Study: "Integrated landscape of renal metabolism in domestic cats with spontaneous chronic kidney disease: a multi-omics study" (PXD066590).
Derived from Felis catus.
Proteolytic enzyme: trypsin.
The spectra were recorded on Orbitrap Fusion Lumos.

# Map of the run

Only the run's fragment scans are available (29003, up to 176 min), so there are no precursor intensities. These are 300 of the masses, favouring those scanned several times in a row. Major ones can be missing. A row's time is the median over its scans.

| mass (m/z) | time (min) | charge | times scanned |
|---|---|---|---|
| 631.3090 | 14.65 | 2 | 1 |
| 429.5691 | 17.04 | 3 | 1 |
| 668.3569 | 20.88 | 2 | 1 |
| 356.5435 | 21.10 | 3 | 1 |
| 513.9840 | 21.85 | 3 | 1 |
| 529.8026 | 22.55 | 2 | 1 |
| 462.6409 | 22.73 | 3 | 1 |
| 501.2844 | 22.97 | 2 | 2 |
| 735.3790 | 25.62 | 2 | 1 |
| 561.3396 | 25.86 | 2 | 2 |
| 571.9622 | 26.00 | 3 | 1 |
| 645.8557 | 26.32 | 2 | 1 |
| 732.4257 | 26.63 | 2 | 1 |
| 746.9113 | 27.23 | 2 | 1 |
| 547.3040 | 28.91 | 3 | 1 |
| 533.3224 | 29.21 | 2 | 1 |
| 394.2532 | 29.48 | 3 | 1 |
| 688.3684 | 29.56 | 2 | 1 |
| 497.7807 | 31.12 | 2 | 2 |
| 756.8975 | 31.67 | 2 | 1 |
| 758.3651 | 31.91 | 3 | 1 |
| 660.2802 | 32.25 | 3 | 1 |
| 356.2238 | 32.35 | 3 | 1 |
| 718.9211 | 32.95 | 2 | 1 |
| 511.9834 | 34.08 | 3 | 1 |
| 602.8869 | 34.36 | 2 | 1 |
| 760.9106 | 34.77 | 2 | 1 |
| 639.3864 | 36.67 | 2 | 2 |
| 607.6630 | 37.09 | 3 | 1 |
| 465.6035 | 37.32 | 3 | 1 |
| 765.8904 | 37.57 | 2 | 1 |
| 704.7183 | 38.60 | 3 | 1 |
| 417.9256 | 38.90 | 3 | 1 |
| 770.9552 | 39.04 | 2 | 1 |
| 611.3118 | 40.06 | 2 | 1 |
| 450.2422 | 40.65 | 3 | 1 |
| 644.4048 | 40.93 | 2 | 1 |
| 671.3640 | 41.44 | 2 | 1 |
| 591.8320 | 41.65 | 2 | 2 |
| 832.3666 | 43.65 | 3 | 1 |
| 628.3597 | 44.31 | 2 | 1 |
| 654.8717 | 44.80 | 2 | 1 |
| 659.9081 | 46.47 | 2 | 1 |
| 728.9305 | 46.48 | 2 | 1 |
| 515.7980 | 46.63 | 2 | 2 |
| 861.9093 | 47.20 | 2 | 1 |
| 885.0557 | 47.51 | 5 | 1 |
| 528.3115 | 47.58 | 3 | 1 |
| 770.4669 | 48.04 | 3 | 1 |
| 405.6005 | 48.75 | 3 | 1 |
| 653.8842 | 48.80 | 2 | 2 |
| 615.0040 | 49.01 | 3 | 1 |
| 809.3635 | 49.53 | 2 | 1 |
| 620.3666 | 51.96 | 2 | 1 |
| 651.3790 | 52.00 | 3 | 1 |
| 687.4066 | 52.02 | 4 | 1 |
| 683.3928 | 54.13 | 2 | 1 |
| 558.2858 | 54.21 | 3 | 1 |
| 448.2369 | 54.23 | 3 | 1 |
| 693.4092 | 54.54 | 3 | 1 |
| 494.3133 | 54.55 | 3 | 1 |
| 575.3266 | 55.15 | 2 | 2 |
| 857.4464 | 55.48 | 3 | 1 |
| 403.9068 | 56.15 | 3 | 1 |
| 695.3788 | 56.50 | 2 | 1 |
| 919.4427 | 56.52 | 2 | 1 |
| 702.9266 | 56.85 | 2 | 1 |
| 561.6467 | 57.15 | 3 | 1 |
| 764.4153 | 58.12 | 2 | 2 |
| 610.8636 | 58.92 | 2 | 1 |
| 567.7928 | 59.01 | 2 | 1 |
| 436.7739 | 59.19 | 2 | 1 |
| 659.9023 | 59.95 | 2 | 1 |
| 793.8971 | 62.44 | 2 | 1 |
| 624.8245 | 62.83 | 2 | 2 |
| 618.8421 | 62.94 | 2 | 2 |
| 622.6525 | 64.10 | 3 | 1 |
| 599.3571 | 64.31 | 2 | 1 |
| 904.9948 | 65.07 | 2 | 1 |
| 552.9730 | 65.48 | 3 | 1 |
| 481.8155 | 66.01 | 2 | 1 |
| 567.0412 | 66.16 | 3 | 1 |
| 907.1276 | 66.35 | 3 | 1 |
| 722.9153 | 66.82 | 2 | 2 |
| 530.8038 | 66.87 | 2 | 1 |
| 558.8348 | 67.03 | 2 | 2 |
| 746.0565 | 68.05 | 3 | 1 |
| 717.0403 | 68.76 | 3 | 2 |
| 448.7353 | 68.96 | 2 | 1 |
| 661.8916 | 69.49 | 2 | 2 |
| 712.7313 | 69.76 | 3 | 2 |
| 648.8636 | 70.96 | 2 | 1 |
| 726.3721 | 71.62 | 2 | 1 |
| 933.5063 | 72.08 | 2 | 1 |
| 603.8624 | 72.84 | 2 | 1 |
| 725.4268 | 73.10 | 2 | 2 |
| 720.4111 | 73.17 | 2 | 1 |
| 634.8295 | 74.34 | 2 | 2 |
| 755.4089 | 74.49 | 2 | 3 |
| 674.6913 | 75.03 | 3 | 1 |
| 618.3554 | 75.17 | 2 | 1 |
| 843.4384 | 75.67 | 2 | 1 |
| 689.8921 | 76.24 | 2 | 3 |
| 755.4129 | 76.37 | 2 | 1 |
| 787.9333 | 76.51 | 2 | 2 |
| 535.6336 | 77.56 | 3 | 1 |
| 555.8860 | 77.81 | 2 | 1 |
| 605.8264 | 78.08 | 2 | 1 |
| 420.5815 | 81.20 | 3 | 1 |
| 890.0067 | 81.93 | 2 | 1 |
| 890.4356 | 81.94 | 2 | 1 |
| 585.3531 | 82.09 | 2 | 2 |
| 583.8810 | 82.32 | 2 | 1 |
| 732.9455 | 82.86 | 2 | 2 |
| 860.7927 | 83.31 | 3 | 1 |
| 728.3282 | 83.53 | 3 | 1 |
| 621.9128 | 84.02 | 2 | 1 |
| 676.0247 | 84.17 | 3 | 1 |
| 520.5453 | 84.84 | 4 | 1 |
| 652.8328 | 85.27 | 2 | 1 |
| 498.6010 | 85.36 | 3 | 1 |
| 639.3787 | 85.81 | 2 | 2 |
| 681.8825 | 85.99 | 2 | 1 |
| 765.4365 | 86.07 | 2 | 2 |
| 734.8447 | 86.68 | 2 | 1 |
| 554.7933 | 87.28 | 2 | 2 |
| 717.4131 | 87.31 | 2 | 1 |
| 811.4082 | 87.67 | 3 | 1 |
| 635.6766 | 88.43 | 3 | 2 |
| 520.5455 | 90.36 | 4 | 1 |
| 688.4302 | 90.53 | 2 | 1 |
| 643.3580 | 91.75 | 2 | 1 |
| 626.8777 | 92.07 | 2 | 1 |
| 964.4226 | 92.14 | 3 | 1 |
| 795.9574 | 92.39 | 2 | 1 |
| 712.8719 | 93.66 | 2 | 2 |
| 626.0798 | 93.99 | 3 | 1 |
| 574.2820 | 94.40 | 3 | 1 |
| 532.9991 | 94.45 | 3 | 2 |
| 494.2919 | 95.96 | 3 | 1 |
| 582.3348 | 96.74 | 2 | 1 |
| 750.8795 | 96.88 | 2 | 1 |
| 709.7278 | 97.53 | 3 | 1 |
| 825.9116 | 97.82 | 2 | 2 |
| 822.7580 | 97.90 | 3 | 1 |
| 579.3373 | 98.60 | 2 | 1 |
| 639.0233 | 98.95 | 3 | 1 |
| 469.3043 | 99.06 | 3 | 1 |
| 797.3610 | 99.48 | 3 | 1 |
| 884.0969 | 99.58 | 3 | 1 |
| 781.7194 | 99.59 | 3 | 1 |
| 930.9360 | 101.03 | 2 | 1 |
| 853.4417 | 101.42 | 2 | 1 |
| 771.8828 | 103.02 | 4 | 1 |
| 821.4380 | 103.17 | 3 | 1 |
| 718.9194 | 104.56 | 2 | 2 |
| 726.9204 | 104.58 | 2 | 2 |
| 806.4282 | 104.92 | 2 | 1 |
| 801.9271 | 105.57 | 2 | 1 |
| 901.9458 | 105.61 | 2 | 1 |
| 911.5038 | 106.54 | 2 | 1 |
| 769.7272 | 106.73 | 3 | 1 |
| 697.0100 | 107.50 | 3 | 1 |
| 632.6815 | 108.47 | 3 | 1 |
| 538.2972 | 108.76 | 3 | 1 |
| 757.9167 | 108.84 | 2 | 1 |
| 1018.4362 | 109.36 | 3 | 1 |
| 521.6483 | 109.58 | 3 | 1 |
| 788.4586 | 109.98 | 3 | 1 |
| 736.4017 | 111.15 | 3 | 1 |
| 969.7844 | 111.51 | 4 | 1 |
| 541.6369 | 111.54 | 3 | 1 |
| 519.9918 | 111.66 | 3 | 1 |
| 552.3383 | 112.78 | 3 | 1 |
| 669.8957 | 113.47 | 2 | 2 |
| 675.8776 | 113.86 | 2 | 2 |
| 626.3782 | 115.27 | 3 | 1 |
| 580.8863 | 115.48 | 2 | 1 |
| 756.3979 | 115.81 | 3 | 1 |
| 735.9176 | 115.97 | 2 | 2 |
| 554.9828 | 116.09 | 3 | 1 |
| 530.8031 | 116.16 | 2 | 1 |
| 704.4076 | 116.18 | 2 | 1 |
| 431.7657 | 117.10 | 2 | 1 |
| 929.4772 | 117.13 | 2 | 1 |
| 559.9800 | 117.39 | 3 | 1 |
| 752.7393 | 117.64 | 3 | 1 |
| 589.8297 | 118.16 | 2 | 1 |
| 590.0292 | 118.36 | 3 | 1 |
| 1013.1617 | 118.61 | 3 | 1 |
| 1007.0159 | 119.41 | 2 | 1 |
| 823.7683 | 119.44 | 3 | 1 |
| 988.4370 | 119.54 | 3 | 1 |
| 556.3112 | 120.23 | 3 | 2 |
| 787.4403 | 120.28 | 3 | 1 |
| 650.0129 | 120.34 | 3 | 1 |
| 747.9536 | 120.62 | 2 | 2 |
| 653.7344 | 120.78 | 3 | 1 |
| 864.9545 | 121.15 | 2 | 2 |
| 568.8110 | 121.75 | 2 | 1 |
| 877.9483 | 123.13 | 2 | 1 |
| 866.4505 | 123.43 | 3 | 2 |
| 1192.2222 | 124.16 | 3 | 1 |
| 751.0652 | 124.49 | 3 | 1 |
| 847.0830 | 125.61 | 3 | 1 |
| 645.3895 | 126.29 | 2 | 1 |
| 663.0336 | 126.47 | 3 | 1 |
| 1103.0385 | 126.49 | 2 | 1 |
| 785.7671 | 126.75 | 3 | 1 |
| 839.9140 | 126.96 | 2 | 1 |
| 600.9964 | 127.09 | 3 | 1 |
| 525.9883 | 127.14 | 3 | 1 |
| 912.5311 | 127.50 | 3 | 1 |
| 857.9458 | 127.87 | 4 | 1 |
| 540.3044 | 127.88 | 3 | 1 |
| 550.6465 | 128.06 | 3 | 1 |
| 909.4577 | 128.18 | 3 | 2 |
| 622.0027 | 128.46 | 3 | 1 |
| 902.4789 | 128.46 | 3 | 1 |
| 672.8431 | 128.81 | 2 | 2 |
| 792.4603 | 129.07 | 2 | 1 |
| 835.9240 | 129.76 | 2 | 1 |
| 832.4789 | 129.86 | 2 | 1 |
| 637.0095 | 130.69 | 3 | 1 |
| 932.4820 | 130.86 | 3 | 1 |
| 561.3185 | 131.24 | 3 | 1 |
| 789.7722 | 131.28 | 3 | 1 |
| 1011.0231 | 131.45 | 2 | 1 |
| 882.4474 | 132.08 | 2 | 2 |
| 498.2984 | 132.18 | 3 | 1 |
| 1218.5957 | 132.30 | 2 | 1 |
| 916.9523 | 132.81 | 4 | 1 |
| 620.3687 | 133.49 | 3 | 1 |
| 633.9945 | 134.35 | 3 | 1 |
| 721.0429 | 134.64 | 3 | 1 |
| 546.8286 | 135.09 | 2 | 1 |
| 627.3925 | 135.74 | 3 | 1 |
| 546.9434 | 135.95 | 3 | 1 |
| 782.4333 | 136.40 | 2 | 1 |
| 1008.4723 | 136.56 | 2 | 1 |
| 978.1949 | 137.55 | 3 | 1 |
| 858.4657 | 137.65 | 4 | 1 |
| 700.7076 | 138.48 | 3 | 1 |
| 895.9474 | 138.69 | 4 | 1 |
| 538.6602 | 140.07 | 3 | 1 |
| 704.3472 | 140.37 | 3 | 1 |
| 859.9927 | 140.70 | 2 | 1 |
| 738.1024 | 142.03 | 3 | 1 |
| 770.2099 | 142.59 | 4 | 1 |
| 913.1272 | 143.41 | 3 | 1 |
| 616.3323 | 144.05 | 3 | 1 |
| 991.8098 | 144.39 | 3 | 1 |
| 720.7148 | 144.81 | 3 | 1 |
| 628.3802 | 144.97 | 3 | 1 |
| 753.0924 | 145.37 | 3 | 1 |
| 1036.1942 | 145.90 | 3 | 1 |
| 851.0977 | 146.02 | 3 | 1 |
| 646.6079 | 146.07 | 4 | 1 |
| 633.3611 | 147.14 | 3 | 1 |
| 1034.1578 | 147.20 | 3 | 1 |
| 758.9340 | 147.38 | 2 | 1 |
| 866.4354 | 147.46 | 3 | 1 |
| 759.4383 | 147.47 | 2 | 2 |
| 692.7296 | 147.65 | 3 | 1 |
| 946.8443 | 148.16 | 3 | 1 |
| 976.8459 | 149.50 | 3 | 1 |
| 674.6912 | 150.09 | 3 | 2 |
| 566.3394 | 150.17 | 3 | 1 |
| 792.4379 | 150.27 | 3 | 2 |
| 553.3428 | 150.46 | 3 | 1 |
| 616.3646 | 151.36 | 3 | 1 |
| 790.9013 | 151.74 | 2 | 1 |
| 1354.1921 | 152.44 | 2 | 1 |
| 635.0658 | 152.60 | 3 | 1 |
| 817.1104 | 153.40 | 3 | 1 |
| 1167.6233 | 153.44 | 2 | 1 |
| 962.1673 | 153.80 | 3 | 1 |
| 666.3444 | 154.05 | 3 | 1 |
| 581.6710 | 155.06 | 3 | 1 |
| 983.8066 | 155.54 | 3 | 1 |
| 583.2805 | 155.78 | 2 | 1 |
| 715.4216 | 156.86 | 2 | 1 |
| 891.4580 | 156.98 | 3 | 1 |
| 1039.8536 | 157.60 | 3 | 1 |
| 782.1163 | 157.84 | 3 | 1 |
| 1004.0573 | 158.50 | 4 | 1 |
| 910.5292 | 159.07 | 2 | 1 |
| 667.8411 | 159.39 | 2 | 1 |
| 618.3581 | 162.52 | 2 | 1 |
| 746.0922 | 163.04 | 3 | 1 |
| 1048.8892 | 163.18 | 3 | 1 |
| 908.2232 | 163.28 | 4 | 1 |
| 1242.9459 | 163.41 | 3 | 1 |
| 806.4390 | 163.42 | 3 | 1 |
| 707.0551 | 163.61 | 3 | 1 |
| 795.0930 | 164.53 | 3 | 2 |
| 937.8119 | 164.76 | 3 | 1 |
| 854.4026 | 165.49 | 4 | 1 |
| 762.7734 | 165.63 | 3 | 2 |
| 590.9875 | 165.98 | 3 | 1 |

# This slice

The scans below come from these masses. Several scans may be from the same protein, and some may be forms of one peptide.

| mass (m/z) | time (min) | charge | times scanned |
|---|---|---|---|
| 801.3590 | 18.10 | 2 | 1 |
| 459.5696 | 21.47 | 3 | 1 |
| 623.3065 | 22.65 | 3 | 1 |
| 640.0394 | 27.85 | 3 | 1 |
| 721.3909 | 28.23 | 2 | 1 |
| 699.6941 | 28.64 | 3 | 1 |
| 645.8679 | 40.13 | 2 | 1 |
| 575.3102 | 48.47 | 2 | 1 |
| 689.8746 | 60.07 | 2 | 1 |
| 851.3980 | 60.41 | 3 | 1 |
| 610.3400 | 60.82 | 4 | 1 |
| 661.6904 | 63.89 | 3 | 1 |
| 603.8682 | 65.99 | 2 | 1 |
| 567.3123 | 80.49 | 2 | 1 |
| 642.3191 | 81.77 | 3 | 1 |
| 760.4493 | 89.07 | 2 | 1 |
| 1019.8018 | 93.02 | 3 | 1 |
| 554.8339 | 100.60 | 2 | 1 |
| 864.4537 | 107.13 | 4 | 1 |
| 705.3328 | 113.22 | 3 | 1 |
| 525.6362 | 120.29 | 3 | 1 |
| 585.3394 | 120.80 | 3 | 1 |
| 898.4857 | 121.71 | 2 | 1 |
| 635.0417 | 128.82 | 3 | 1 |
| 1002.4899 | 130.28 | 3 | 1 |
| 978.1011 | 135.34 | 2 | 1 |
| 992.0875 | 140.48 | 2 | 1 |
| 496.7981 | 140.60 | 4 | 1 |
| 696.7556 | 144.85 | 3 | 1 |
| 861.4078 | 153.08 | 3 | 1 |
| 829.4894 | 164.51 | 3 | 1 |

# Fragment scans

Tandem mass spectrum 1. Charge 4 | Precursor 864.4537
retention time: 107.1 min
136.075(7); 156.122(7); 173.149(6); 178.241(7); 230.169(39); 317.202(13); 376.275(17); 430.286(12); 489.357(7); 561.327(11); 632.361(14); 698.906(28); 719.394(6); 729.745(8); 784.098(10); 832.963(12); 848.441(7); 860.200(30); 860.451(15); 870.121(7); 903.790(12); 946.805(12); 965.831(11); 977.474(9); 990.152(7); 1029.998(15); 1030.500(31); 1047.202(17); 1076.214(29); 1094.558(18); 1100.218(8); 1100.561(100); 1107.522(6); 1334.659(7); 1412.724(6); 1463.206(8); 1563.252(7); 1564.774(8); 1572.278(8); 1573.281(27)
Suggested sequence: [TMT6plex]-SLMASEEEYSTK[TMT6plex]EDK[TMT6plex]YEEEIK[TMT6plex] [very high]
Source protein: Tropomyosin 2 (TPM2, A0ABI7X2V9)
Fragment assignments:
376.275 y1
489.357 y2
698.906 y7²⁺
317.202 b1
430.286 b2
561.327 b3
632.361 b4
719.394 b5
848.441 b6
977.474 b7
1029.998 b14²⁺
860.451 b16³⁺
860.200 precursor-NH3⁴⁺
136.075 immonium Y
230.169 cleaved tag
1030.500 b14²⁺ 13C

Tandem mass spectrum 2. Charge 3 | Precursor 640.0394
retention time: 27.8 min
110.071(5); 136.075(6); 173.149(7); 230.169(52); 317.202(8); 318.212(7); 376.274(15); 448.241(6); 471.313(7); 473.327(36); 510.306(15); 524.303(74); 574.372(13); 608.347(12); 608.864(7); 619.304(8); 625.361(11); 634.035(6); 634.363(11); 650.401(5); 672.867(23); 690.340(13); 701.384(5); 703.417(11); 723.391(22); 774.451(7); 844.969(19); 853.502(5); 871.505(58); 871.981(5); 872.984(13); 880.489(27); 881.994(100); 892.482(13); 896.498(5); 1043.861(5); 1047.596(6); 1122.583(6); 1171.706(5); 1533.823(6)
Suggested sequence: [TMT6plex]-SMGNAK[TMT6plex]PAETPK[TMT6plex] [very high]
Source protein: Myosin light chain kinase, smooth muscle (MYLK, A0ABI7XTJ0)
Fragment assignments:
376.274 y1
473.327 y2
574.372 y3
703.417 y4
774.451 y5
871.505 y6
650.401 y8²⁺
317.202 b1
448.241 b2
619.304 b4
690.340 b5
1047.596 b6
524.303 b6²⁺
608.347 b8²⁺
672.867 b9²⁺
723.391 b10²⁺
853.502 y6-H2O
634.035 precursor-H2O³⁺
634.363 precursor-NH3³⁺
230.169 cleaved tag

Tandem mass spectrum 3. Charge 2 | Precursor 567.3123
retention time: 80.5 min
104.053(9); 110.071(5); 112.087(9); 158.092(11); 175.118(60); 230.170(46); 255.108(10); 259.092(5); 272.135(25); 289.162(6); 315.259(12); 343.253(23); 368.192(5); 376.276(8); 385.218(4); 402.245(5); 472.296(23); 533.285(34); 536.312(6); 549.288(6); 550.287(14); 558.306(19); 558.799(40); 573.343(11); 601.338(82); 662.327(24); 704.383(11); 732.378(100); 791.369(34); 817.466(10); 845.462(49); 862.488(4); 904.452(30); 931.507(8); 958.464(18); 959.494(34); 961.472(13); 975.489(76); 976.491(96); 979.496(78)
Suggested sequence: [TMT6plex]-LEEMLNR [very high]
Source protein: Serpin domain-containing protein (SERPINA4, A0ABI7Y024)
Fragment assignments:
175.118 y1
289.162 y2
402.245 y3
533.285 y4
662.327 y5
791.369 y6
343.253 b1
472.296 b2
601.338 b3
732.378 b4
845.462 b5
158.092 y1-NH3
272.135 y2-NH3
385.218 y3-NH3
315.259 a1
573.343 a3
704.383 a4
817.466 a5
558.306 precursor-H2O²⁺
558.799 precursor-NH3²⁺
259.092 internal EE
104.053 immonium M
112.087 immonium R-NH3
230.170 cleaved tag

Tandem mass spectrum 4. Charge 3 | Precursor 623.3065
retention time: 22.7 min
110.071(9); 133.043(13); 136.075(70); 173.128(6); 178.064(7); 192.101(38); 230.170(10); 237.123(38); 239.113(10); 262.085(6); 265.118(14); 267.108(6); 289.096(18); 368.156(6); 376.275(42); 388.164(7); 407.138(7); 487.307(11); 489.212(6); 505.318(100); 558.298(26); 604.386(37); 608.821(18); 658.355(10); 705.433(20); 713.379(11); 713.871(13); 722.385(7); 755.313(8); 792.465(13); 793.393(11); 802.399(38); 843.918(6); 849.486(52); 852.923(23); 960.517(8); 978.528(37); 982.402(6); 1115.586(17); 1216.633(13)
Suggested sequence: YTC[Carbamidomethyl]QVTHEGSTVEK[TMT6plex] [very high]
Source protein: IgG lambda chain constant region (A0A291NH60)
Fragment assignments:
376.275 y1
505.318 y2
604.386 y3
705.433 y4
792.465 y5
849.486 y6
978.528 y7
1115.586 y8
558.298 y8²⁺
1216.633 y9
608.821 y9²⁺
658.355 y10²⁺
722.385 y11²⁺
802.399 y12²⁺
852.923 y13²⁺
265.118 b2
487.307 y2-H2O
960.517 y7-H2O
713.379 y11-H2O²⁺
713.871 y11-NH3²⁺
793.393 y12-H2O²⁺
843.918 y13-H2O²⁺
407.138 b3-H2O
237.123 a2
239.113 internal TH
262.085 internal TC[Carbamidomethyl]
267.108 internal HE
289.096 internal C[Carbamidomethyl]Q
368.156 internal THE
388.164 internal C[Carbamidomethyl]QV
489.212 internal TC[Carbamidomethyl]QV
110.071 immonium H
133.043 immonium C(cam)
136.075 immonium Y
230.170 cleaved tag

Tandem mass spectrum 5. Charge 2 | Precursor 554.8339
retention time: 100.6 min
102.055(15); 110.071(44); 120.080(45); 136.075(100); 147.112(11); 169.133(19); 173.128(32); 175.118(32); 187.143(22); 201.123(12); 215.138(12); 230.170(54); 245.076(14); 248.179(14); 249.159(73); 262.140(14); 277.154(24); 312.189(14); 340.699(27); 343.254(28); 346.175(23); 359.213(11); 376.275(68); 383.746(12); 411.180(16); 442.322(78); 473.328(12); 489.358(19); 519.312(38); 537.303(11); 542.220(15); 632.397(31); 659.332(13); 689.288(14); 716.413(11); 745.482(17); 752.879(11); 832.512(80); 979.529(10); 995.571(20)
Suggested sequence: no confident match

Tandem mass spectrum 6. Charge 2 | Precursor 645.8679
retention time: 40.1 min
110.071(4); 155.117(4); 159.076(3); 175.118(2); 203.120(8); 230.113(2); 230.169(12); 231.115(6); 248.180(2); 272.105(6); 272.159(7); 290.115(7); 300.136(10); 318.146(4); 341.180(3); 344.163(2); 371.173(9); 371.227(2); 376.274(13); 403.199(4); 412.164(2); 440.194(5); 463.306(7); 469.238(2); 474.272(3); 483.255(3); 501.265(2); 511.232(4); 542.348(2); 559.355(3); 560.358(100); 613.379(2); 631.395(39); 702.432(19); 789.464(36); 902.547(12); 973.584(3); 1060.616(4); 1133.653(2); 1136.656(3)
Suggested sequence: VMSALSAAPSK[TMT6plex] [very high]
Source protein: MICOS complex subunit MIC13 (A0ABI7ZTI4)
Fragment assignments:
376.274 y1
463.306 y2
560.358 y3
631.395 y4
702.432 y5
789.464 y6
902.547 y7
973.584 y8
1060.616 y9
231.115 b2
318.146 b3
542.348 y3-H2O
613.379 y4-H2O
300.136 b3-H2O
371.173 b4-H2O
203.120 a2
159.076 internal SA
230.113 internal SAA
272.105 internal MSA-H2O
272.159 internal SAL
290.115 internal MSA
403.199 internal MSAL
230.169 cleaved tag

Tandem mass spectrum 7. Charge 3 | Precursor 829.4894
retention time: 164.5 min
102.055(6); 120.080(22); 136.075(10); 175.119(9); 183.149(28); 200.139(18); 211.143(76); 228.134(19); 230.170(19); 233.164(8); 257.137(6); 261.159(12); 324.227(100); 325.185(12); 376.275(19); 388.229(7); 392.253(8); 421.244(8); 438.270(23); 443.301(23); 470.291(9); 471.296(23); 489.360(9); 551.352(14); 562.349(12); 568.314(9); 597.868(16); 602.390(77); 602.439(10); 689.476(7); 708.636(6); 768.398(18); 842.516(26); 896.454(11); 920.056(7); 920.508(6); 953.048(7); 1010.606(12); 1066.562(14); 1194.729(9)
Suggested sequence: [TMT6plex]-LVALSEPALALLGLGAPPADAAAR [high]
Source protein: Selenoprotein O (SELENOO, A0ABI7ZX50)
Fragment assignments:
175.119 y1
388.229 y4
768.398 y8
896.454 y10
1066.562 y12
842.516 b6
1010.606 b8
1194.729 b10
102.055 immonium E
230.170 cleaved tag

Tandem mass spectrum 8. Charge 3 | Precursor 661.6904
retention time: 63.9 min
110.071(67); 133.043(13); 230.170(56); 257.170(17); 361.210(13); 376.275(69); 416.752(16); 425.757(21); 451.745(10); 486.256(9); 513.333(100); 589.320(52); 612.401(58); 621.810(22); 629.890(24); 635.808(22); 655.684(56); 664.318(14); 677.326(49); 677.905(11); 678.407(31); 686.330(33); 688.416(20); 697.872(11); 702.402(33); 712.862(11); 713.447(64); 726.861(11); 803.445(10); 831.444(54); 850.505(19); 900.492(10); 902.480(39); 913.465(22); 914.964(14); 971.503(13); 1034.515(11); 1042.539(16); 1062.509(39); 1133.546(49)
Suggested sequence: [TMT6plex]-MIDIEAC[Carbamidomethyl]AHTVHK[TMT6plex] [very high]
Source protein: Cystathionine gamma-lyase (CTH, A0ABI7Y2U1)
Fragment assignments:
376.275 y1
513.333 y2
257.170 y2²⁺
612.401 y3
713.447 y4
850.505 y5
425.757 y5²⁺
697.872 y10²⁺
361.210 b1
589.320 b3
702.402 b4
831.444 b5
902.480 b6
1062.509 b7
1133.546 b8
635.808 b9²⁺
686.330 b10²⁺
416.752 y5-H2O²⁺
677.326 b10-H2O²⁺
726.861 b11-H2O²⁺
803.445 a5
1034.515 a7
655.684 precursor-H2O³⁺
110.071 immonium H
133.043 immonium C(cam)
230.170 cleaved tag

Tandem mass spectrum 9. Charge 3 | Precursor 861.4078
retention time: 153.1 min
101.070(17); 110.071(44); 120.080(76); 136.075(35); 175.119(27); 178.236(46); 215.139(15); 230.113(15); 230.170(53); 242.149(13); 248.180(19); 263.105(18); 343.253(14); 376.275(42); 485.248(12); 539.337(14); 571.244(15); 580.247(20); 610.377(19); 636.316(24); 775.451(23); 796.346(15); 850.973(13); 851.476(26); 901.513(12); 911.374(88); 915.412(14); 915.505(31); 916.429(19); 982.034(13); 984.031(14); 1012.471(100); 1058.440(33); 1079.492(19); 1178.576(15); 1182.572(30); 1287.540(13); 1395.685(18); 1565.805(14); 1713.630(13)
Suggested sequence: [TMT6plex]-GFSDC[Carbamidomethyl]DFTQLGIPTAEEYFR [very high]
Source protein: Aminoglycoside phosphotransferase domain-containing protein (ACAD10, A0ABI8ACX2)
Fragment assignments:
175.119 y1
485.248 y3
915.412 y7
1012.471 y8
1182.572 y10
636.316 b4
796.346 b5
911.374 b6
1058.440 b7
1287.540 b9
230.113 internal TQ
242.149 internal QL
101.070 immonium Q
120.080 immonium F
136.075 immonium Y
230.170 cleaved tag

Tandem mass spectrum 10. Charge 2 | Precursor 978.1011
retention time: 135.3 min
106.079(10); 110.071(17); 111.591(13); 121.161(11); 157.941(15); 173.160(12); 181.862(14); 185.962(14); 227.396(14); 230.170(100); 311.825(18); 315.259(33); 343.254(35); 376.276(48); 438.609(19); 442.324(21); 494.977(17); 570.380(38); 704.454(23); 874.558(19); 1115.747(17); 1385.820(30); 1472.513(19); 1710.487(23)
Suggested sequence: [TMT6plex]-IVQPLAETGLQLSK[TMT6plex] [high]
Source protein: Acyl-CoA dehydrogenase family member 11 (ACAD11, A0ABI8A4X9)
Fragment assignments:
376.276 y1
704.454 y4
874.558 y6
1385.820 y11
343.254 b1
442.324 b2
570.380 b3
315.259 a1
230.170 cleaved tag

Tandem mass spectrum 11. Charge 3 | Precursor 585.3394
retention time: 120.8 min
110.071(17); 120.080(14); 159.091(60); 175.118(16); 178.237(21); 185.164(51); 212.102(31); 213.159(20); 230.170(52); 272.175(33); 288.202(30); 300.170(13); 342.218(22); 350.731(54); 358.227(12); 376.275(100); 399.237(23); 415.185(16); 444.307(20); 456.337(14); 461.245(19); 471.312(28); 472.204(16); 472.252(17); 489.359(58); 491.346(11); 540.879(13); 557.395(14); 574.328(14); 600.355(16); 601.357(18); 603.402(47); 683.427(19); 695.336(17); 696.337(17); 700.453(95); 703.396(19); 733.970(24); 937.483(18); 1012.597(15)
Suggested sequence: LVWIETPTNPNLK[TMT6plex] [very high]
Source protein: Cystathionine gamma-lyase (CTH, A0ABI7Y2U1)
Fragment assignments:
376.275 y1
489.359 y2
603.402 y3
700.453 y4
350.731 y4²⁺
1012.597 y7
213.159 b2
399.237 b3
683.427 y4-NH3
342.218 y4-NH3²⁺
185.164 a2
212.102 internal NP
272.175 internal WI-CO
300.170 internal WI
159.091 immonium W
230.170 cleaved tag

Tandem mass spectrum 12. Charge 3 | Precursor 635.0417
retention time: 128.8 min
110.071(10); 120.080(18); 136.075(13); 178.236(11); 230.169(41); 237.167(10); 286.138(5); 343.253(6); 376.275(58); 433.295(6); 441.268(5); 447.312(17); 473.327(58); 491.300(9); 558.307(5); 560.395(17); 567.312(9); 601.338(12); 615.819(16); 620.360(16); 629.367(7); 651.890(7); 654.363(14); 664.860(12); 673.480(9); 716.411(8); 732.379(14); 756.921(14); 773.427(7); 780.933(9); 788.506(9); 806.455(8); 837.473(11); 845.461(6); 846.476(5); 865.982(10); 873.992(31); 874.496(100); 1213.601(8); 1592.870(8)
Against scan 3, this peptide measures about 769.49 Da heavier. Recurring here: scan 3's b1, b3, b4 and b5.
Suggested sequence: [TMT6plex]-LEEMLNRDILAK[TMT6plex] [very high]
Source protein: Serpin domain-containing protein (SERPINA4, A0ABI7Y024)
Fragment assignments:
376.275 y1
447.312 y2
560.395 y3
673.480 y4
788.506 y5
651.890 y9²⁺
716.411 y10²⁺
780.933 y11²⁺
343.253 b1
601.338 b3
732.379 b4
845.461 b5
558.307 b7²⁺
615.819 b8²⁺
1213.601 b8-NH3
629.367 precursor-NH3³⁺
230.169 cleaved tag

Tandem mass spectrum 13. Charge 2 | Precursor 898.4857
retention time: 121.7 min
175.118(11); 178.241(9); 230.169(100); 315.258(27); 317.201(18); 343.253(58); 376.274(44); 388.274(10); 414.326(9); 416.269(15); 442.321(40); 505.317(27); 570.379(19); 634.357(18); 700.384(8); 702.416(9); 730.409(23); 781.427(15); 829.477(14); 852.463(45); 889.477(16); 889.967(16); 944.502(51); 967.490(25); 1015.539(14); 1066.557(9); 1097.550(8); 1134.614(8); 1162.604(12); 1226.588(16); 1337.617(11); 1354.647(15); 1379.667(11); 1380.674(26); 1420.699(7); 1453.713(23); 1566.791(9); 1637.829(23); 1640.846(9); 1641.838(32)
Suggested sequence: [TMT6plex]-LVQC[Carbamidomethyl]VDAFEEK[TMT6plex] [very high]
Source protein: Myosin light chain kinase, smooth muscle (MYLK, A0ABI7XTJ0)
Fragment assignments:
376.274 y1
505.317 y2
634.357 y3
781.427 y4
852.463 y5
967.490 y6
1066.557 y7
1226.588 y8
1354.647 y9
1453.713 y10
343.253 b1
442.321 b2
570.379 b3
730.409 b4
829.477 b5
944.502 b6
1015.539 b7
1162.604 b8
1420.699 b10
1337.617 y9-NH3
315.258 a1
414.326 a2
702.416 a4
1134.614 a8
889.477 precursor-H2O²⁺
889.967 precursor-NH3²⁺
230.169 cleaved tag

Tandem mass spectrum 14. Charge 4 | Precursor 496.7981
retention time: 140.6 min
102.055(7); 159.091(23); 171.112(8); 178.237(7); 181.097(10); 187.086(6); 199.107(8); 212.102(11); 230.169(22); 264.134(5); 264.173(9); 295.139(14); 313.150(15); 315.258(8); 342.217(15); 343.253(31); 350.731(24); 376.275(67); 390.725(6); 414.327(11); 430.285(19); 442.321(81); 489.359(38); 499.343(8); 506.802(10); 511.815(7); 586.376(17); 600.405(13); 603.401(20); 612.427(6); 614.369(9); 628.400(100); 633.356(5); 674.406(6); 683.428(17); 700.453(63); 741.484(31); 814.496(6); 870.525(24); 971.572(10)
Suggested sequence: [TMT6plex]-LVWIETPTNPNLK[TMT6plex] via the M+1 peak [very high]
Source protein: Cystathionine gamma-lyase (CTH, A0ABI7Y2U1)
Fragment assignments:
376.275 y1
489.359 y2
603.401 y3
700.453 y4
350.731 y4²⁺
814.496 y5
506.802 y7²⁺
343.253 b1
442.321 b2
628.400 b3
741.484 b4
870.525 b5
971.572 b6
586.376 y3-NH3
683.428 y4-NH3
342.217 y4-NH3²⁺
315.258 a1
414.327 a2
600.405 a3
171.112 internal TP-CO
181.097 internal TP-H2O
199.107 internal TP
212.102 internal NP
295.139 internal PTN-H2O
313.150 internal PTN
102.055 immonium E
159.091 immonium W
230.169 cleaved tag

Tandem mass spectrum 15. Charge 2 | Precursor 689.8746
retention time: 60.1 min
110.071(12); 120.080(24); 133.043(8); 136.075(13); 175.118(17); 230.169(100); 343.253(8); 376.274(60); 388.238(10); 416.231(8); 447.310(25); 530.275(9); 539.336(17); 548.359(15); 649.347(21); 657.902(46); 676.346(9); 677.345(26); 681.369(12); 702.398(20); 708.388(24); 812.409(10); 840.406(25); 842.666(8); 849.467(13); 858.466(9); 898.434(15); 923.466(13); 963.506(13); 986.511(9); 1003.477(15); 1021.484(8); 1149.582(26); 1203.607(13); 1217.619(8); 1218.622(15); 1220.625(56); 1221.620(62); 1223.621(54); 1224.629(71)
Suggested sequence: [TMT6plex]-GENFYYK[TMT6plex] [very high]
Source protein: Papilin, proteoglycan like sulfated glycoprotein (PAPLN, A0ABI7ZKJ8)
Fragment assignments:
376.274 y1
539.336 y2
702.398 y3
849.467 y4
963.506 y5
416.231 b2
530.275 b3
677.345 b4
840.406 b5
1003.477 b6
388.238 a2
649.347 a4
812.409 a5
120.080 immonium F
136.075 immonium Y
230.169 cleaved tag

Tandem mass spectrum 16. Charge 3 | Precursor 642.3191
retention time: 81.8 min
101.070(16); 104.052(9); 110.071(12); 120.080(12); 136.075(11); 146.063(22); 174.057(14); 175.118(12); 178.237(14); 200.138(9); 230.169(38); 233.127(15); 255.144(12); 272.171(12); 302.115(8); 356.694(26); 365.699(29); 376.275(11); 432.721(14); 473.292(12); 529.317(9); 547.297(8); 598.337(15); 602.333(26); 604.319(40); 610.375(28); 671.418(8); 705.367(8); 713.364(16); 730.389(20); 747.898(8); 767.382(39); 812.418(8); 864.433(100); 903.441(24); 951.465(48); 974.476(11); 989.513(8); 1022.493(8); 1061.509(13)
Suggested sequence: [Acetyl]-MQEK[TMT6plex]DASPYGFQPR [very high]
Source protein: Cystathionine gamma-lyase (CTH, A0ABI7Y2U1)
Fragment assignments:
175.118 y1
272.171 y2
547.297 y4
604.319 y5
767.382 y6
864.433 y7
432.721 y7²⁺
951.465 y8
1022.493 y9
747.898 y11²⁺
812.418 y12²⁺
174.057 b1
302.115 b2
903.441 b5
974.476 b6
1061.509 b7
255.144 y2-NH3
146.063 a1
473.292 internal K[TMT6plex]D
602.333 internal EK[TMT6plex]D
730.389 internal QEK[TMT6plex]D
101.070 immonium Q
104.052 immonium M
120.080 immonium F
136.075 immonium Y
230.169 cleaved tag

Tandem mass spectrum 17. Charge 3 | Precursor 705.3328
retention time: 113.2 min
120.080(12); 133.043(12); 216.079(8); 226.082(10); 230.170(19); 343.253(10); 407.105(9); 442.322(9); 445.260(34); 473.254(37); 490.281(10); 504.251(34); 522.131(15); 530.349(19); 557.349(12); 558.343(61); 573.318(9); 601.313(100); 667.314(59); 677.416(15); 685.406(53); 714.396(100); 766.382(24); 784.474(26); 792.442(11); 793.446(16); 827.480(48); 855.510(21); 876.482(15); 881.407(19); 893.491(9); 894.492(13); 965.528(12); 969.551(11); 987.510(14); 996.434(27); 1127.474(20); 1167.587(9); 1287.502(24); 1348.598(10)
Suggested sequence: [TMT6plex]-AGDQIIC[Carbamidomethyl]MDDVYGGTNR [very high]
Source protein: Cystathionine gamma-lyase (CTH, A0ABI7Y2U1)
Fragment assignments:
504.251 y5
667.314 y6
766.382 y7
881.407 y8
996.434 y9
1127.474 y10
1287.502 y11
473.254 b3
601.313 b4
714.396 b5
827.480 b6
987.510 b7
1348.598 b10
445.260 a3
573.318 a4
407.105 internal C[Carbamidomethyl]MD
522.131 internal C[Carbamidomethyl]MDD
133.043 immonium C(cam)
230.170 cleaved tag

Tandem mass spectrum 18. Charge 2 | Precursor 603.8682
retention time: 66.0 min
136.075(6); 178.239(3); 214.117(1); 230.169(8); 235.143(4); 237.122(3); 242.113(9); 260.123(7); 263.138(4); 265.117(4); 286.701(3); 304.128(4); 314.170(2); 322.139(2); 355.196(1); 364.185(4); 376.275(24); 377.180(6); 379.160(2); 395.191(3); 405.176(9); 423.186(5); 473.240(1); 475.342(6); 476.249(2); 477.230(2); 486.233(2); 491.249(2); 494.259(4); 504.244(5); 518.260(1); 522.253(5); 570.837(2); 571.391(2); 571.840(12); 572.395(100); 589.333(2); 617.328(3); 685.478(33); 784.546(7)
Suggested sequence: TGTYVLPVK[TMT6plex] [very high]
Source protein: Alpha-2-macroglobulin (A2M, A0ABI7YCN6)
Fragment assignments:
376.275 y1
475.342 y2
572.395 y3
685.478 y4
784.546 y5
260.123 b3
423.186 b4
522.253 b5
242.113 b3-H2O
405.176 b4-H2O
504.244 b5-H2O
617.328 b6-H2O
395.191 a4
494.259 a5
235.143 internal YV-CO
237.122 internal TY-CO
263.138 internal YV
265.117 internal TY
304.128 internal GTY-H2O
322.139 internal GTY
364.185 internal TYV
136.075 immonium Y
230.169 cleaved tag

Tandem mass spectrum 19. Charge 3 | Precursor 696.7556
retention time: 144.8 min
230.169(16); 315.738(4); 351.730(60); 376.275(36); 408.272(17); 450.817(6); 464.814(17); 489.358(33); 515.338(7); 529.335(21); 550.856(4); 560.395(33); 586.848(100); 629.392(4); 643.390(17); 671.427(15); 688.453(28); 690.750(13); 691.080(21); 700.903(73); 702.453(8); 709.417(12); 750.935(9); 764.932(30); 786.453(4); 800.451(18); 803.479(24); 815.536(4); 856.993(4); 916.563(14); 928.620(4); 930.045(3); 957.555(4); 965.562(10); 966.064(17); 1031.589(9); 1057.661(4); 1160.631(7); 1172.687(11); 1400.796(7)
Suggested sequence: [TMT6plex]-K[TMT6plex]DILEDLDQALK[TMT6plex] [very high]
Source protein: Cystathionine gamma-lyase (CTH, A0ABI7Y2U1)
Fragment assignments:
376.275 y1
489.358 y2
560.395 y3
688.453 y4
803.479 y5
916.563 y6
1031.589 y7
1160.631 y8
702.453 b2
351.730 b2²⁺
815.536 b3
408.272 b3²⁺
928.620 b4
464.814 b4²⁺
1057.661 b5
529.335 b5²⁺
1172.687 b6
586.848 b6²⁺
643.390 b7²⁺
1400.796 b8
700.903 b8²⁺
764.932 b9²⁺
800.451 b10²⁺
856.993 b11²⁺
671.427 y4-NH3
786.453 y5-NH3
690.750 precursor-H2O³⁺
691.080 precursor-NH3³⁺
230.169 cleaved tag

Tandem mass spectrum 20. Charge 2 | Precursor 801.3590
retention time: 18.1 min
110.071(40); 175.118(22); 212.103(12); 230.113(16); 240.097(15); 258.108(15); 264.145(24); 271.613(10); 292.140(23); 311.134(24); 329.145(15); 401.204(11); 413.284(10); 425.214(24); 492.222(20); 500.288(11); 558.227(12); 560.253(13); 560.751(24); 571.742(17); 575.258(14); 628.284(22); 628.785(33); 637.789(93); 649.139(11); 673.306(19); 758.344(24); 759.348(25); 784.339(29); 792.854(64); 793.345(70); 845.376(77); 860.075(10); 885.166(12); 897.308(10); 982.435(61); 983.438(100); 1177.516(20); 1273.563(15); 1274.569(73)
Suggested sequence: QEAPGHHSGFEYSR [very high]
Source protein: Cystathionine gamma-lyase (CTH, A0ABI7Y2U1)
Fragment assignments:
175.118 y1
425.214 y3
758.344 y6
845.376 y7
982.435 y8
560.253 y9²⁺
1273.563 y11
258.108 b2
329.145 b3
628.284 y11-H2O²⁺
240.097 b2-H2O
311.134 b3-H2O
230.113 a2
292.140 internal PGH
110.071 immonium H
628.785 y11-H2O²⁺ 13C

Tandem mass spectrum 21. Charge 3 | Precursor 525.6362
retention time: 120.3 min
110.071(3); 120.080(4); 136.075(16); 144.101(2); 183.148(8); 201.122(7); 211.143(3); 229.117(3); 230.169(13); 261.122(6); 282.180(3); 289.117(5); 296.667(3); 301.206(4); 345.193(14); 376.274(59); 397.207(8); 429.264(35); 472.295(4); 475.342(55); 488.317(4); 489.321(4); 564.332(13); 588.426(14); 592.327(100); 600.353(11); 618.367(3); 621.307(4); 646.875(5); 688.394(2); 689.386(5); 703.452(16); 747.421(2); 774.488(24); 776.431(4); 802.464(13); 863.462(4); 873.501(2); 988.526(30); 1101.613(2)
Suggested sequence: [TMT6plex]-LEQLSSAELLSR [high]
Source protein: Selenoprotein O (SELENOO, A0ABI7ZX50)
Fragment assignments:
488.317 y4
688.394 y6
472.295 b2
600.353 b3
230.169 cleaved tag
Looks chimeric with: [TMT6plex]-AQYPIADLVK[TMT6plex] [z=3] - y1 376.274, b2 429.264, y2 475.342, y3 588.426, b3 592.327, b4 689.386, y4 703.452, y5 774.488, b5 802.464, b6 873.501, b7 988.526, b8 1101.613

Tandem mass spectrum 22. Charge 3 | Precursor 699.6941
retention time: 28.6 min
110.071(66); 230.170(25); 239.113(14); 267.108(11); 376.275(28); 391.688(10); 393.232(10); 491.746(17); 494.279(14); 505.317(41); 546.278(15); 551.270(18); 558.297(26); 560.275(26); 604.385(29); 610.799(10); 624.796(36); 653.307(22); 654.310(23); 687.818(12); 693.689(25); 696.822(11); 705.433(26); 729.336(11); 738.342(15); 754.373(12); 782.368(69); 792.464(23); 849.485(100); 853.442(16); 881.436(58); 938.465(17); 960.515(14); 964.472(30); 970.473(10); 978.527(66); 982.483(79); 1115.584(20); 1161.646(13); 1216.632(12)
Relative to scan 4, this peptide measures about 229.16 Da heavier. Shared peaks include scan 4's y3, y4, y5, y6, y7, y8, y8²⁺ and y9. Moved by the same mass: scan 4's b2 to 494.279.
Suggested sequence: [TMT6plex]-YTC[Carbamidomethyl]QVTHEGSTVEK[TMT6plex] [very high]
Source protein: IgG lambda chain constant region (A0A291NH60)
Fragment assignments:
376.275 y1
505.317 y2
604.385 y3
705.433 y4
792.464 y5
849.485 y6
978.527 y7
1115.584 y8
558.297 y8²⁺
1216.632 y9
393.232 b1
494.279 b2
654.310 b3
782.368 b4
881.436 b5
982.483 b6
560.275 b7²⁺
624.796 b8²⁺
653.307 b9²⁺
696.822 b10²⁺
960.515 y7-H2O
964.472 b6-H2O
551.270 b7-H2O²⁺
687.818 b10-H2O²⁺
738.342 b11-H2O²⁺
754.373 a4
853.442 a5
693.689 precursor-H2O³⁺
239.113 internal TH
267.108 internal HE
110.071 immonium H
230.170 cleaved tag

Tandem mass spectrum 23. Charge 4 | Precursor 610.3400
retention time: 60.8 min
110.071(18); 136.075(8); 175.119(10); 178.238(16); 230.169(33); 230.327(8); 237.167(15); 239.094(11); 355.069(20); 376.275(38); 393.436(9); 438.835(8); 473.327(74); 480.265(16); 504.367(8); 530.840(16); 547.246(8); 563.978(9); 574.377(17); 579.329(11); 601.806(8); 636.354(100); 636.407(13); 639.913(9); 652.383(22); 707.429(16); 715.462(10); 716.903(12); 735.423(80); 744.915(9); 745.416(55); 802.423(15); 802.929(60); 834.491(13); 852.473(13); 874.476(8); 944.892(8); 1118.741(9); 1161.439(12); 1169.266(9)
Suggested sequence: [TMT6plex]-SYVGVVDGENEK[TMT6plex]ETPK[TMT6plex] [very high]
Source protein: Villin-1 (VIL1, A0ABI7YPH3)
Fragment assignments:
376.275 y1
473.327 y2
237.167 y2²⁺
574.377 y3
530.840 y5²⁺
652.383 y7²⁺
716.903 y8²⁺
745.416 y9²⁺
802.929 y10²⁺
480.265 b2
579.329 b3
636.354 b4
735.423 b5
834.491 b6
707.429 a5
136.075 immonium Y
230.169 cleaved tag

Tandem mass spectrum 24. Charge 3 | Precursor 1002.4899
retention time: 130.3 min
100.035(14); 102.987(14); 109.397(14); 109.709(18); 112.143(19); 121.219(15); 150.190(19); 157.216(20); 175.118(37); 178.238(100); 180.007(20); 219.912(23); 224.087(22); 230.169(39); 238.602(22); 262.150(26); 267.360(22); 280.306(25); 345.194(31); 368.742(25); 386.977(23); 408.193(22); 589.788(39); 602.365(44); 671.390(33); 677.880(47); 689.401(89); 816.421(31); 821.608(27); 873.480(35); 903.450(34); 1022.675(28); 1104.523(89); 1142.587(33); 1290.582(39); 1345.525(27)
Suggested sequence: [TMT6plex]-ATLSSPSGPDLMSELGEGGSSPQTEVSR [high]
Source protein: LIM domain 7 (LMO7, A0ABI7W017)
Fragment assignments:
175.118 y1
262.150 y2
816.421 y7
903.450 y8
1104.523 y11
1290.582 y13
602.365 b4
689.401 b5
873.480 b7
1142.587 b10
671.390 b5-H2O
230.169 cleaved tag

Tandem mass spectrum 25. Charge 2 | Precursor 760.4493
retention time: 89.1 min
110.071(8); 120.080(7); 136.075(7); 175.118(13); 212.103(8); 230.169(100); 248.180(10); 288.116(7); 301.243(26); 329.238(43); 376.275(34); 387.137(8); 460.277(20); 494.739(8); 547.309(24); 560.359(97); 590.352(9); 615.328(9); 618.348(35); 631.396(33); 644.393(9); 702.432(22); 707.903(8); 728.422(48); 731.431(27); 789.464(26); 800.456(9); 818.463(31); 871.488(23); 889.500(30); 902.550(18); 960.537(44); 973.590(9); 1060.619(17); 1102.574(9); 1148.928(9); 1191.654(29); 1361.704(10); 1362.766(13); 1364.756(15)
Against scan 6, the neutral mass is about 229.16 Da heavier. The peaks in common include scan 6's y1, y3, y4, y5, y6, y7, y8 and y9. Shifted by that mass: scan 6's b2 to 460.277, b3 to 547.309.
Suggested sequence: [TMT6plex]-VMSALSAAPSK[TMT6plex] [very high]
Source protein: MICOS complex subunit MIC13 (A0ABI7ZTI4)
Fragment assignments:
376.275 y1
560.359 y3
631.396 y4
702.432 y5
789.464 y6
902.550 y7
973.590 y8
1060.619 y9
1191.654 y10
329.238 b1
460.277 b2
547.309 b3
618.348 b4
731.431 b5
818.463 b6
889.500 b7
960.537 b8
800.456 b6-H2O
871.488 b7-H2O
301.243 a1
590.352 a4
230.169 cleaved tag

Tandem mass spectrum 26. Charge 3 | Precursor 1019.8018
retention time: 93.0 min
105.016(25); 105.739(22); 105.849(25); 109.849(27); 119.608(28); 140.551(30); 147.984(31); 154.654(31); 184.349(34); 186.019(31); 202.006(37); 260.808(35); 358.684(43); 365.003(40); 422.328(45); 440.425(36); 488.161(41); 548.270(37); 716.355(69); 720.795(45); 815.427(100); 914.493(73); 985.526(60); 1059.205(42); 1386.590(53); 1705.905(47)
Suggested sequence: [TMT6plex]-SAC[Carbamidomethyl]PAVVAPVC[Carbamidomethyl]GSDASTYSNEC[Carbamidomethyl]ELQR [low]
Source protein: Agrin (AGRN, A0ABI7YBZ4), if the peptide is right
Fragment assignments:
1386.590 y11
548.270 b3
716.355 b5
815.427 b6
914.493 b7
985.526 b8
720.795 y12-NH3²⁺

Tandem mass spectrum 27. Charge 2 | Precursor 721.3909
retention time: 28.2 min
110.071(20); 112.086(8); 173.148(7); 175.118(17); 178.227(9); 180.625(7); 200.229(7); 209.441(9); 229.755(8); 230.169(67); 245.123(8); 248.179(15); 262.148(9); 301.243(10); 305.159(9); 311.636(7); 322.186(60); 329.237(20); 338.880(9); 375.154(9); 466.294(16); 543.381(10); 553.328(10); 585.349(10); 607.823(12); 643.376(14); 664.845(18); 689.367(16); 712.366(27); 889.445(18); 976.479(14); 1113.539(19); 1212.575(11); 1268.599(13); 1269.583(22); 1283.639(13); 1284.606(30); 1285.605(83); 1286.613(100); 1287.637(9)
Suggested sequence: [TMT6plex]-VHSPQQVDFR [very high]
Source protein: Myosin light chain kinase, smooth muscle (MYLK, A0ABI7XTJ0)
Fragment assignments:
175.118 y1
322.186 y2
889.445 y7
976.479 y8
1113.539 y9
329.237 b1
466.294 b2
553.328 b3
305.159 y2-NH3
301.243 a1
110.071 immonium H
112.086 immonium R-NH3
230.169 cleaved tag

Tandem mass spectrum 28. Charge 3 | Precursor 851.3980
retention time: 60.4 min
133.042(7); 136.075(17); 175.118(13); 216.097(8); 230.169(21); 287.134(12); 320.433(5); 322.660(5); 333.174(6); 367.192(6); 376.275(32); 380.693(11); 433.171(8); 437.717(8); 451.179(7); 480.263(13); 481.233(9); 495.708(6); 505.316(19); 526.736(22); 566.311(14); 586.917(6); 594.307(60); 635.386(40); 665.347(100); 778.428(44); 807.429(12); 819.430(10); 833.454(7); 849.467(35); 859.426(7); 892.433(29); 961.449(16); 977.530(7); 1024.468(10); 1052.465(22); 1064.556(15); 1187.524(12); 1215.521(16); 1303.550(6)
Suggested sequence: [TMT6plex]-YSNPSNC[Carbamidomethyl]YSGESQAIC[Carbamidomethyl]EK[TMT6plex] [very high]
Source protein: Alpha-2-macroglobulin (A2M, A0ABI7YCN6)
Fragment assignments:
376.275 y1
505.316 y2
665.347 y3
333.174 y3²⁺
778.428 y4
849.467 y5
977.530 y6
1064.556 y7
480.263 b2
594.307 b3
892.433 b6
1052.465 b7
1215.521 b8
566.311 a3
1024.468 a7
1187.524 a8
216.097 internal SQ
287.134 internal SQA
133.042 immonium C(cam)
136.075 immonium Y
230.169 cleaved tag

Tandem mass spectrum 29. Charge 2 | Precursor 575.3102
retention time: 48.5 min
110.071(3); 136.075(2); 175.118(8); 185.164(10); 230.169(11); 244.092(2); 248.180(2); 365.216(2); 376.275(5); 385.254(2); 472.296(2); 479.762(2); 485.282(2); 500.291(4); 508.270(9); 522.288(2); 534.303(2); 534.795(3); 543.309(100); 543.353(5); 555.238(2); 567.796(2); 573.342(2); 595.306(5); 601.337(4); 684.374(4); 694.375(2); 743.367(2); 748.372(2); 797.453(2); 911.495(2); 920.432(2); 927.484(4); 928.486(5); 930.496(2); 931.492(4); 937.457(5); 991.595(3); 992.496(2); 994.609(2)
Against scan 3, this peptide measures about 16.00 Da heavier. Shared peaks include that scan's b2, b3 and y1. Moved by the same mass: scan 3's b4 to 748.372.
Suggested sequence: [TMT6plex]-LEEM[Oxidation]LNR [high]
Source protein: Serpin domain-containing protein (SERPINA4, A0ABI7Y024)
Fragment assignments:
175.118 y1
472.296 b2
601.337 b3
748.372 b4
485.282 y4-CH4SO
743.367 y6-CH4SO
684.374 b4-CH4SO
573.342 a3
543.309 precursor-CH4SO²⁺
230.169 cleaved tag

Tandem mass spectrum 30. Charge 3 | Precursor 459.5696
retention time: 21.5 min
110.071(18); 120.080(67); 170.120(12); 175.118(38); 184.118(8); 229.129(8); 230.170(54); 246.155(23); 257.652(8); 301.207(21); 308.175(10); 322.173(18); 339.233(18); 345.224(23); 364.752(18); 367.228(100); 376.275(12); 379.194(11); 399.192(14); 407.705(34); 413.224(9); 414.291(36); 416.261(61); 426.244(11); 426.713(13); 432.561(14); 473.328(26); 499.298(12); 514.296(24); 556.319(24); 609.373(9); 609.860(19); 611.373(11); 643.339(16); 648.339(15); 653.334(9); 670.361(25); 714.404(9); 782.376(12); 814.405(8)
Suggested sequence: [TMT6plex]-HFENGM[Oxidation]AVAR [very high]
Source protein: Cystathionine gamma-lyase (CTH, A0ABI7Y2U1)
Fragment assignments:
175.118 y1
246.155 y2
345.224 y3
416.261 y4
367.228 b1
184.118 b1²⁺
514.296 b2
257.652 b2²⁺
643.339 b3
322.173 b3²⁺
379.194 b4²⁺
814.405 b5
407.705 b5²⁺
229.129 y2-NH3
499.298 y5-CH4SO
556.319 y6-CH4SO
670.361 y7-CH4SO
399.192 b5-NH3²⁺
339.233 a1
110.071 immonium H
120.080 immonium F
230.170 cleaved tag

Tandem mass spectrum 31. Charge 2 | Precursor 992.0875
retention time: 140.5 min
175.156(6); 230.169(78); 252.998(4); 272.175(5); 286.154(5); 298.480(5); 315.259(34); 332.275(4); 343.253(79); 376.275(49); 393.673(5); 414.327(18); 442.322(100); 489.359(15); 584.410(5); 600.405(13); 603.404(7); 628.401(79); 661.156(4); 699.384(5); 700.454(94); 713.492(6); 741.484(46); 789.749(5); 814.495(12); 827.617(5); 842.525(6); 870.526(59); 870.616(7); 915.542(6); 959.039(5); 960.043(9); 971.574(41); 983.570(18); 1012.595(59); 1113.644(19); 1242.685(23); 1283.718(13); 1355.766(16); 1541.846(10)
Relative to scan 11, this peptide measures about 229.16 Da heavier. Recurring here: scan 11's y1, y2, y3, y4 and y7. Moved by the same mass: that scan's b2 to 442.322, b3 to 628.401.
Suggested sequence: [TMT6plex]-LVWIETPTNPNLK[TMT6plex] [very high]
Source protein: Cystathionine gamma-lyase (CTH, A0ABI7Y2U1)
Fragment assignments:
376.275 y1
489.359 y2
603.404 y3
700.454 y4
814.495 y5
915.542 y6
1012.595 y7
1113.644 y8
1242.685 y9
1355.766 y10
1541.846 y11
343.253 b1
442.322 b2
628.401 b3
741.484 b4
870.526 b5
971.574 b6
1283.718 b9
315.259 a1
414.327 a2
600.405 a3
713.492 a4
983.570 precursor-NH3²⁺
286.154 internal VW
230.169 cleaved tag

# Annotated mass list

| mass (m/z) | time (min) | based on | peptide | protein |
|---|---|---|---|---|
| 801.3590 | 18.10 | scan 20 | QEAPGHHSGFEYSR | CTH |
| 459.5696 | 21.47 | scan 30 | [TMT6plex]-HFENGM[Oxidation]AVAR | CTH |
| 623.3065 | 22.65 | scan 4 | YTC[Carbamidomethyl]QVTHEGSTVEK[TMT6plex] | IgG lambda chain constant region (A0A291NH60) |
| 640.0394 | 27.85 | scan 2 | [TMT6plex]-SMGNAK[TMT6plex]PAETPK[TMT6plex] | MYLK |
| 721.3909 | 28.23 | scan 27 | [TMT6plex]-VHSPQQVDFR | MYLK |
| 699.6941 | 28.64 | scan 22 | [TMT6plex]-YTC[Carbamidomethyl]QVTHEGSTVEK[TMT6plex] | IgG lambda chain constant region (A0A291NH60) |
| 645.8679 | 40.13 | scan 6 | VMSALSAAPSK[TMT6plex] | MICOS complex subunit MIC13 (A0ABI7ZTI4) |
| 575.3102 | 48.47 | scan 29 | [TMT6plex]-LEEM[Oxidation]LNR | SERPINA4 |
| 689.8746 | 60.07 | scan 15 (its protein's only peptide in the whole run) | [TMT6plex]-GENFYYK[TMT6plex] | PAPLN (rests on one peptide) |
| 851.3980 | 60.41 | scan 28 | [TMT6plex]-YSNPSNC[Carbamidomethyl]YSGESQAIC[Carbamidomethyl]EK[TMT6plex] | A2M |
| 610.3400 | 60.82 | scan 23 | [TMT6plex]-SYVGVVDGENEK[TMT6plex]ETPK[TMT6plex] | VIL1 |
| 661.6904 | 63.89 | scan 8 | [TMT6plex]-MIDIEAC[Carbamidomethyl]AHTVHK[TMT6plex] | CTH |
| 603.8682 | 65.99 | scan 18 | TGTYVLPVK[TMT6plex] | A2M |
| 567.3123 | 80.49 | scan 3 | [TMT6plex]-LEEMLNR | SERPINA4 |
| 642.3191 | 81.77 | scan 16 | [Acetyl]-MQEK[TMT6plex]DASPYGFQPR | CTH |
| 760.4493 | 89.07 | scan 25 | [TMT6plex]-VMSALSAAPSK[TMT6plex] | MICOS complex subunit MIC13 (A0ABI7ZTI4) |
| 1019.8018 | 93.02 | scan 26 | [TMT6plex]-SAC[Carbamidomethyl]PAVVAPVC[Carbamidomethyl]GSDASTYSNEC[Carbamidomethyl]ELQR (uncertain) | AGRN, if the peptide is right |
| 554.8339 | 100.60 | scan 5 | unassigned | - |
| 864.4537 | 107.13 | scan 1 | [TMT6plex]-SLMASEEEYSTK[TMT6plex]EDK[TMT6plex]YEEEIK[TMT6plex] | TPM2 |
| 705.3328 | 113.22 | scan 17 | [TMT6plex]-AGDQIIC[Carbamidomethyl]MDDVYGGTNR | CTH |
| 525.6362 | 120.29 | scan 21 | [TMT6plex]-LEQLSSAELLSR | SELENOO |
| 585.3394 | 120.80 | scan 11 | LVWIETPTNPNLK[TMT6plex] | CTH |
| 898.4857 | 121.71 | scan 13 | [TMT6plex]-LVQC[Carbamidomethyl]VDAFEEK[TMT6plex] | MYLK |
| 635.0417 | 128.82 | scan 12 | [TMT6plex]-LEEMLNRDILAK[TMT6plex] | SERPINA4 |
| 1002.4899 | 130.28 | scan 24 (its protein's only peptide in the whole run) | [TMT6plex]-ATLSSPSGPDLMSELGEGGSSPQTEVSR | LMO7 (rests on one peptide) |
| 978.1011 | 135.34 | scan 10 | [TMT6plex]-IVQPLAETGLQLSK[TMT6plex] | ACAD11 |
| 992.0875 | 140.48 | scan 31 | [TMT6plex]-LVWIETPTNPNLK[TMT6plex] | CTH |
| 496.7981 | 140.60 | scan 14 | [TMT6plex]-LVWIETPTNPNLK[TMT6plex] via the M+1 peak | CTH |
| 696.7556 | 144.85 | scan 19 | [TMT6plex]-K[TMT6plex]DILEDLDQALK[TMT6plex] | CTH |
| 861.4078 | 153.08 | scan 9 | [TMT6plex]-GFSDC[Carbamidomethyl]DFTQLGIPTAEEYFR | ACAD10 |
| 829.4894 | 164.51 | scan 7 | [TMT6plex]-LVALSEPALALLGLGAPPADAAAR | SELENOO |

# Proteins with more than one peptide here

- Scans 2, 13 and 27: 3 peptides of Myosin light chain kinase, smooth muscle (MYLK, A0ABI7XTJ0). These scans cover residues 956-965, 1108-1119 and 1652-1662 of its 2047 residues.
- Scans 3, 12 and 29: 2 peptides of Serpin domain-containing protein (SERPINA4, A0ABI7Y024). These scans cover residues 354-365 of its 500 residues.
- Scans 7 and 21: 2 peptides of Selenoprotein O (SELENOO, A0ABI7ZX50). These scans cover residues 99-122 and 548-559 of its 675 residues.
- Scans 8, 11, 14, 16, 17, 19, 20, 30 and 31: 7 peptides of Cystathionine gamma-lyase (CTH, A0ABI7Y2U1). These scans cover residues 1-14, 49-62, 103-119, 153-178, 269-278 and 384-395 of its 405 residues.
- Scans 18 and 28: 2 peptides of Alpha-2-macroglobulin (A2M, A0ABI7YCN6). These scans cover residues 261-278 and 497-505 of its 1464 residues.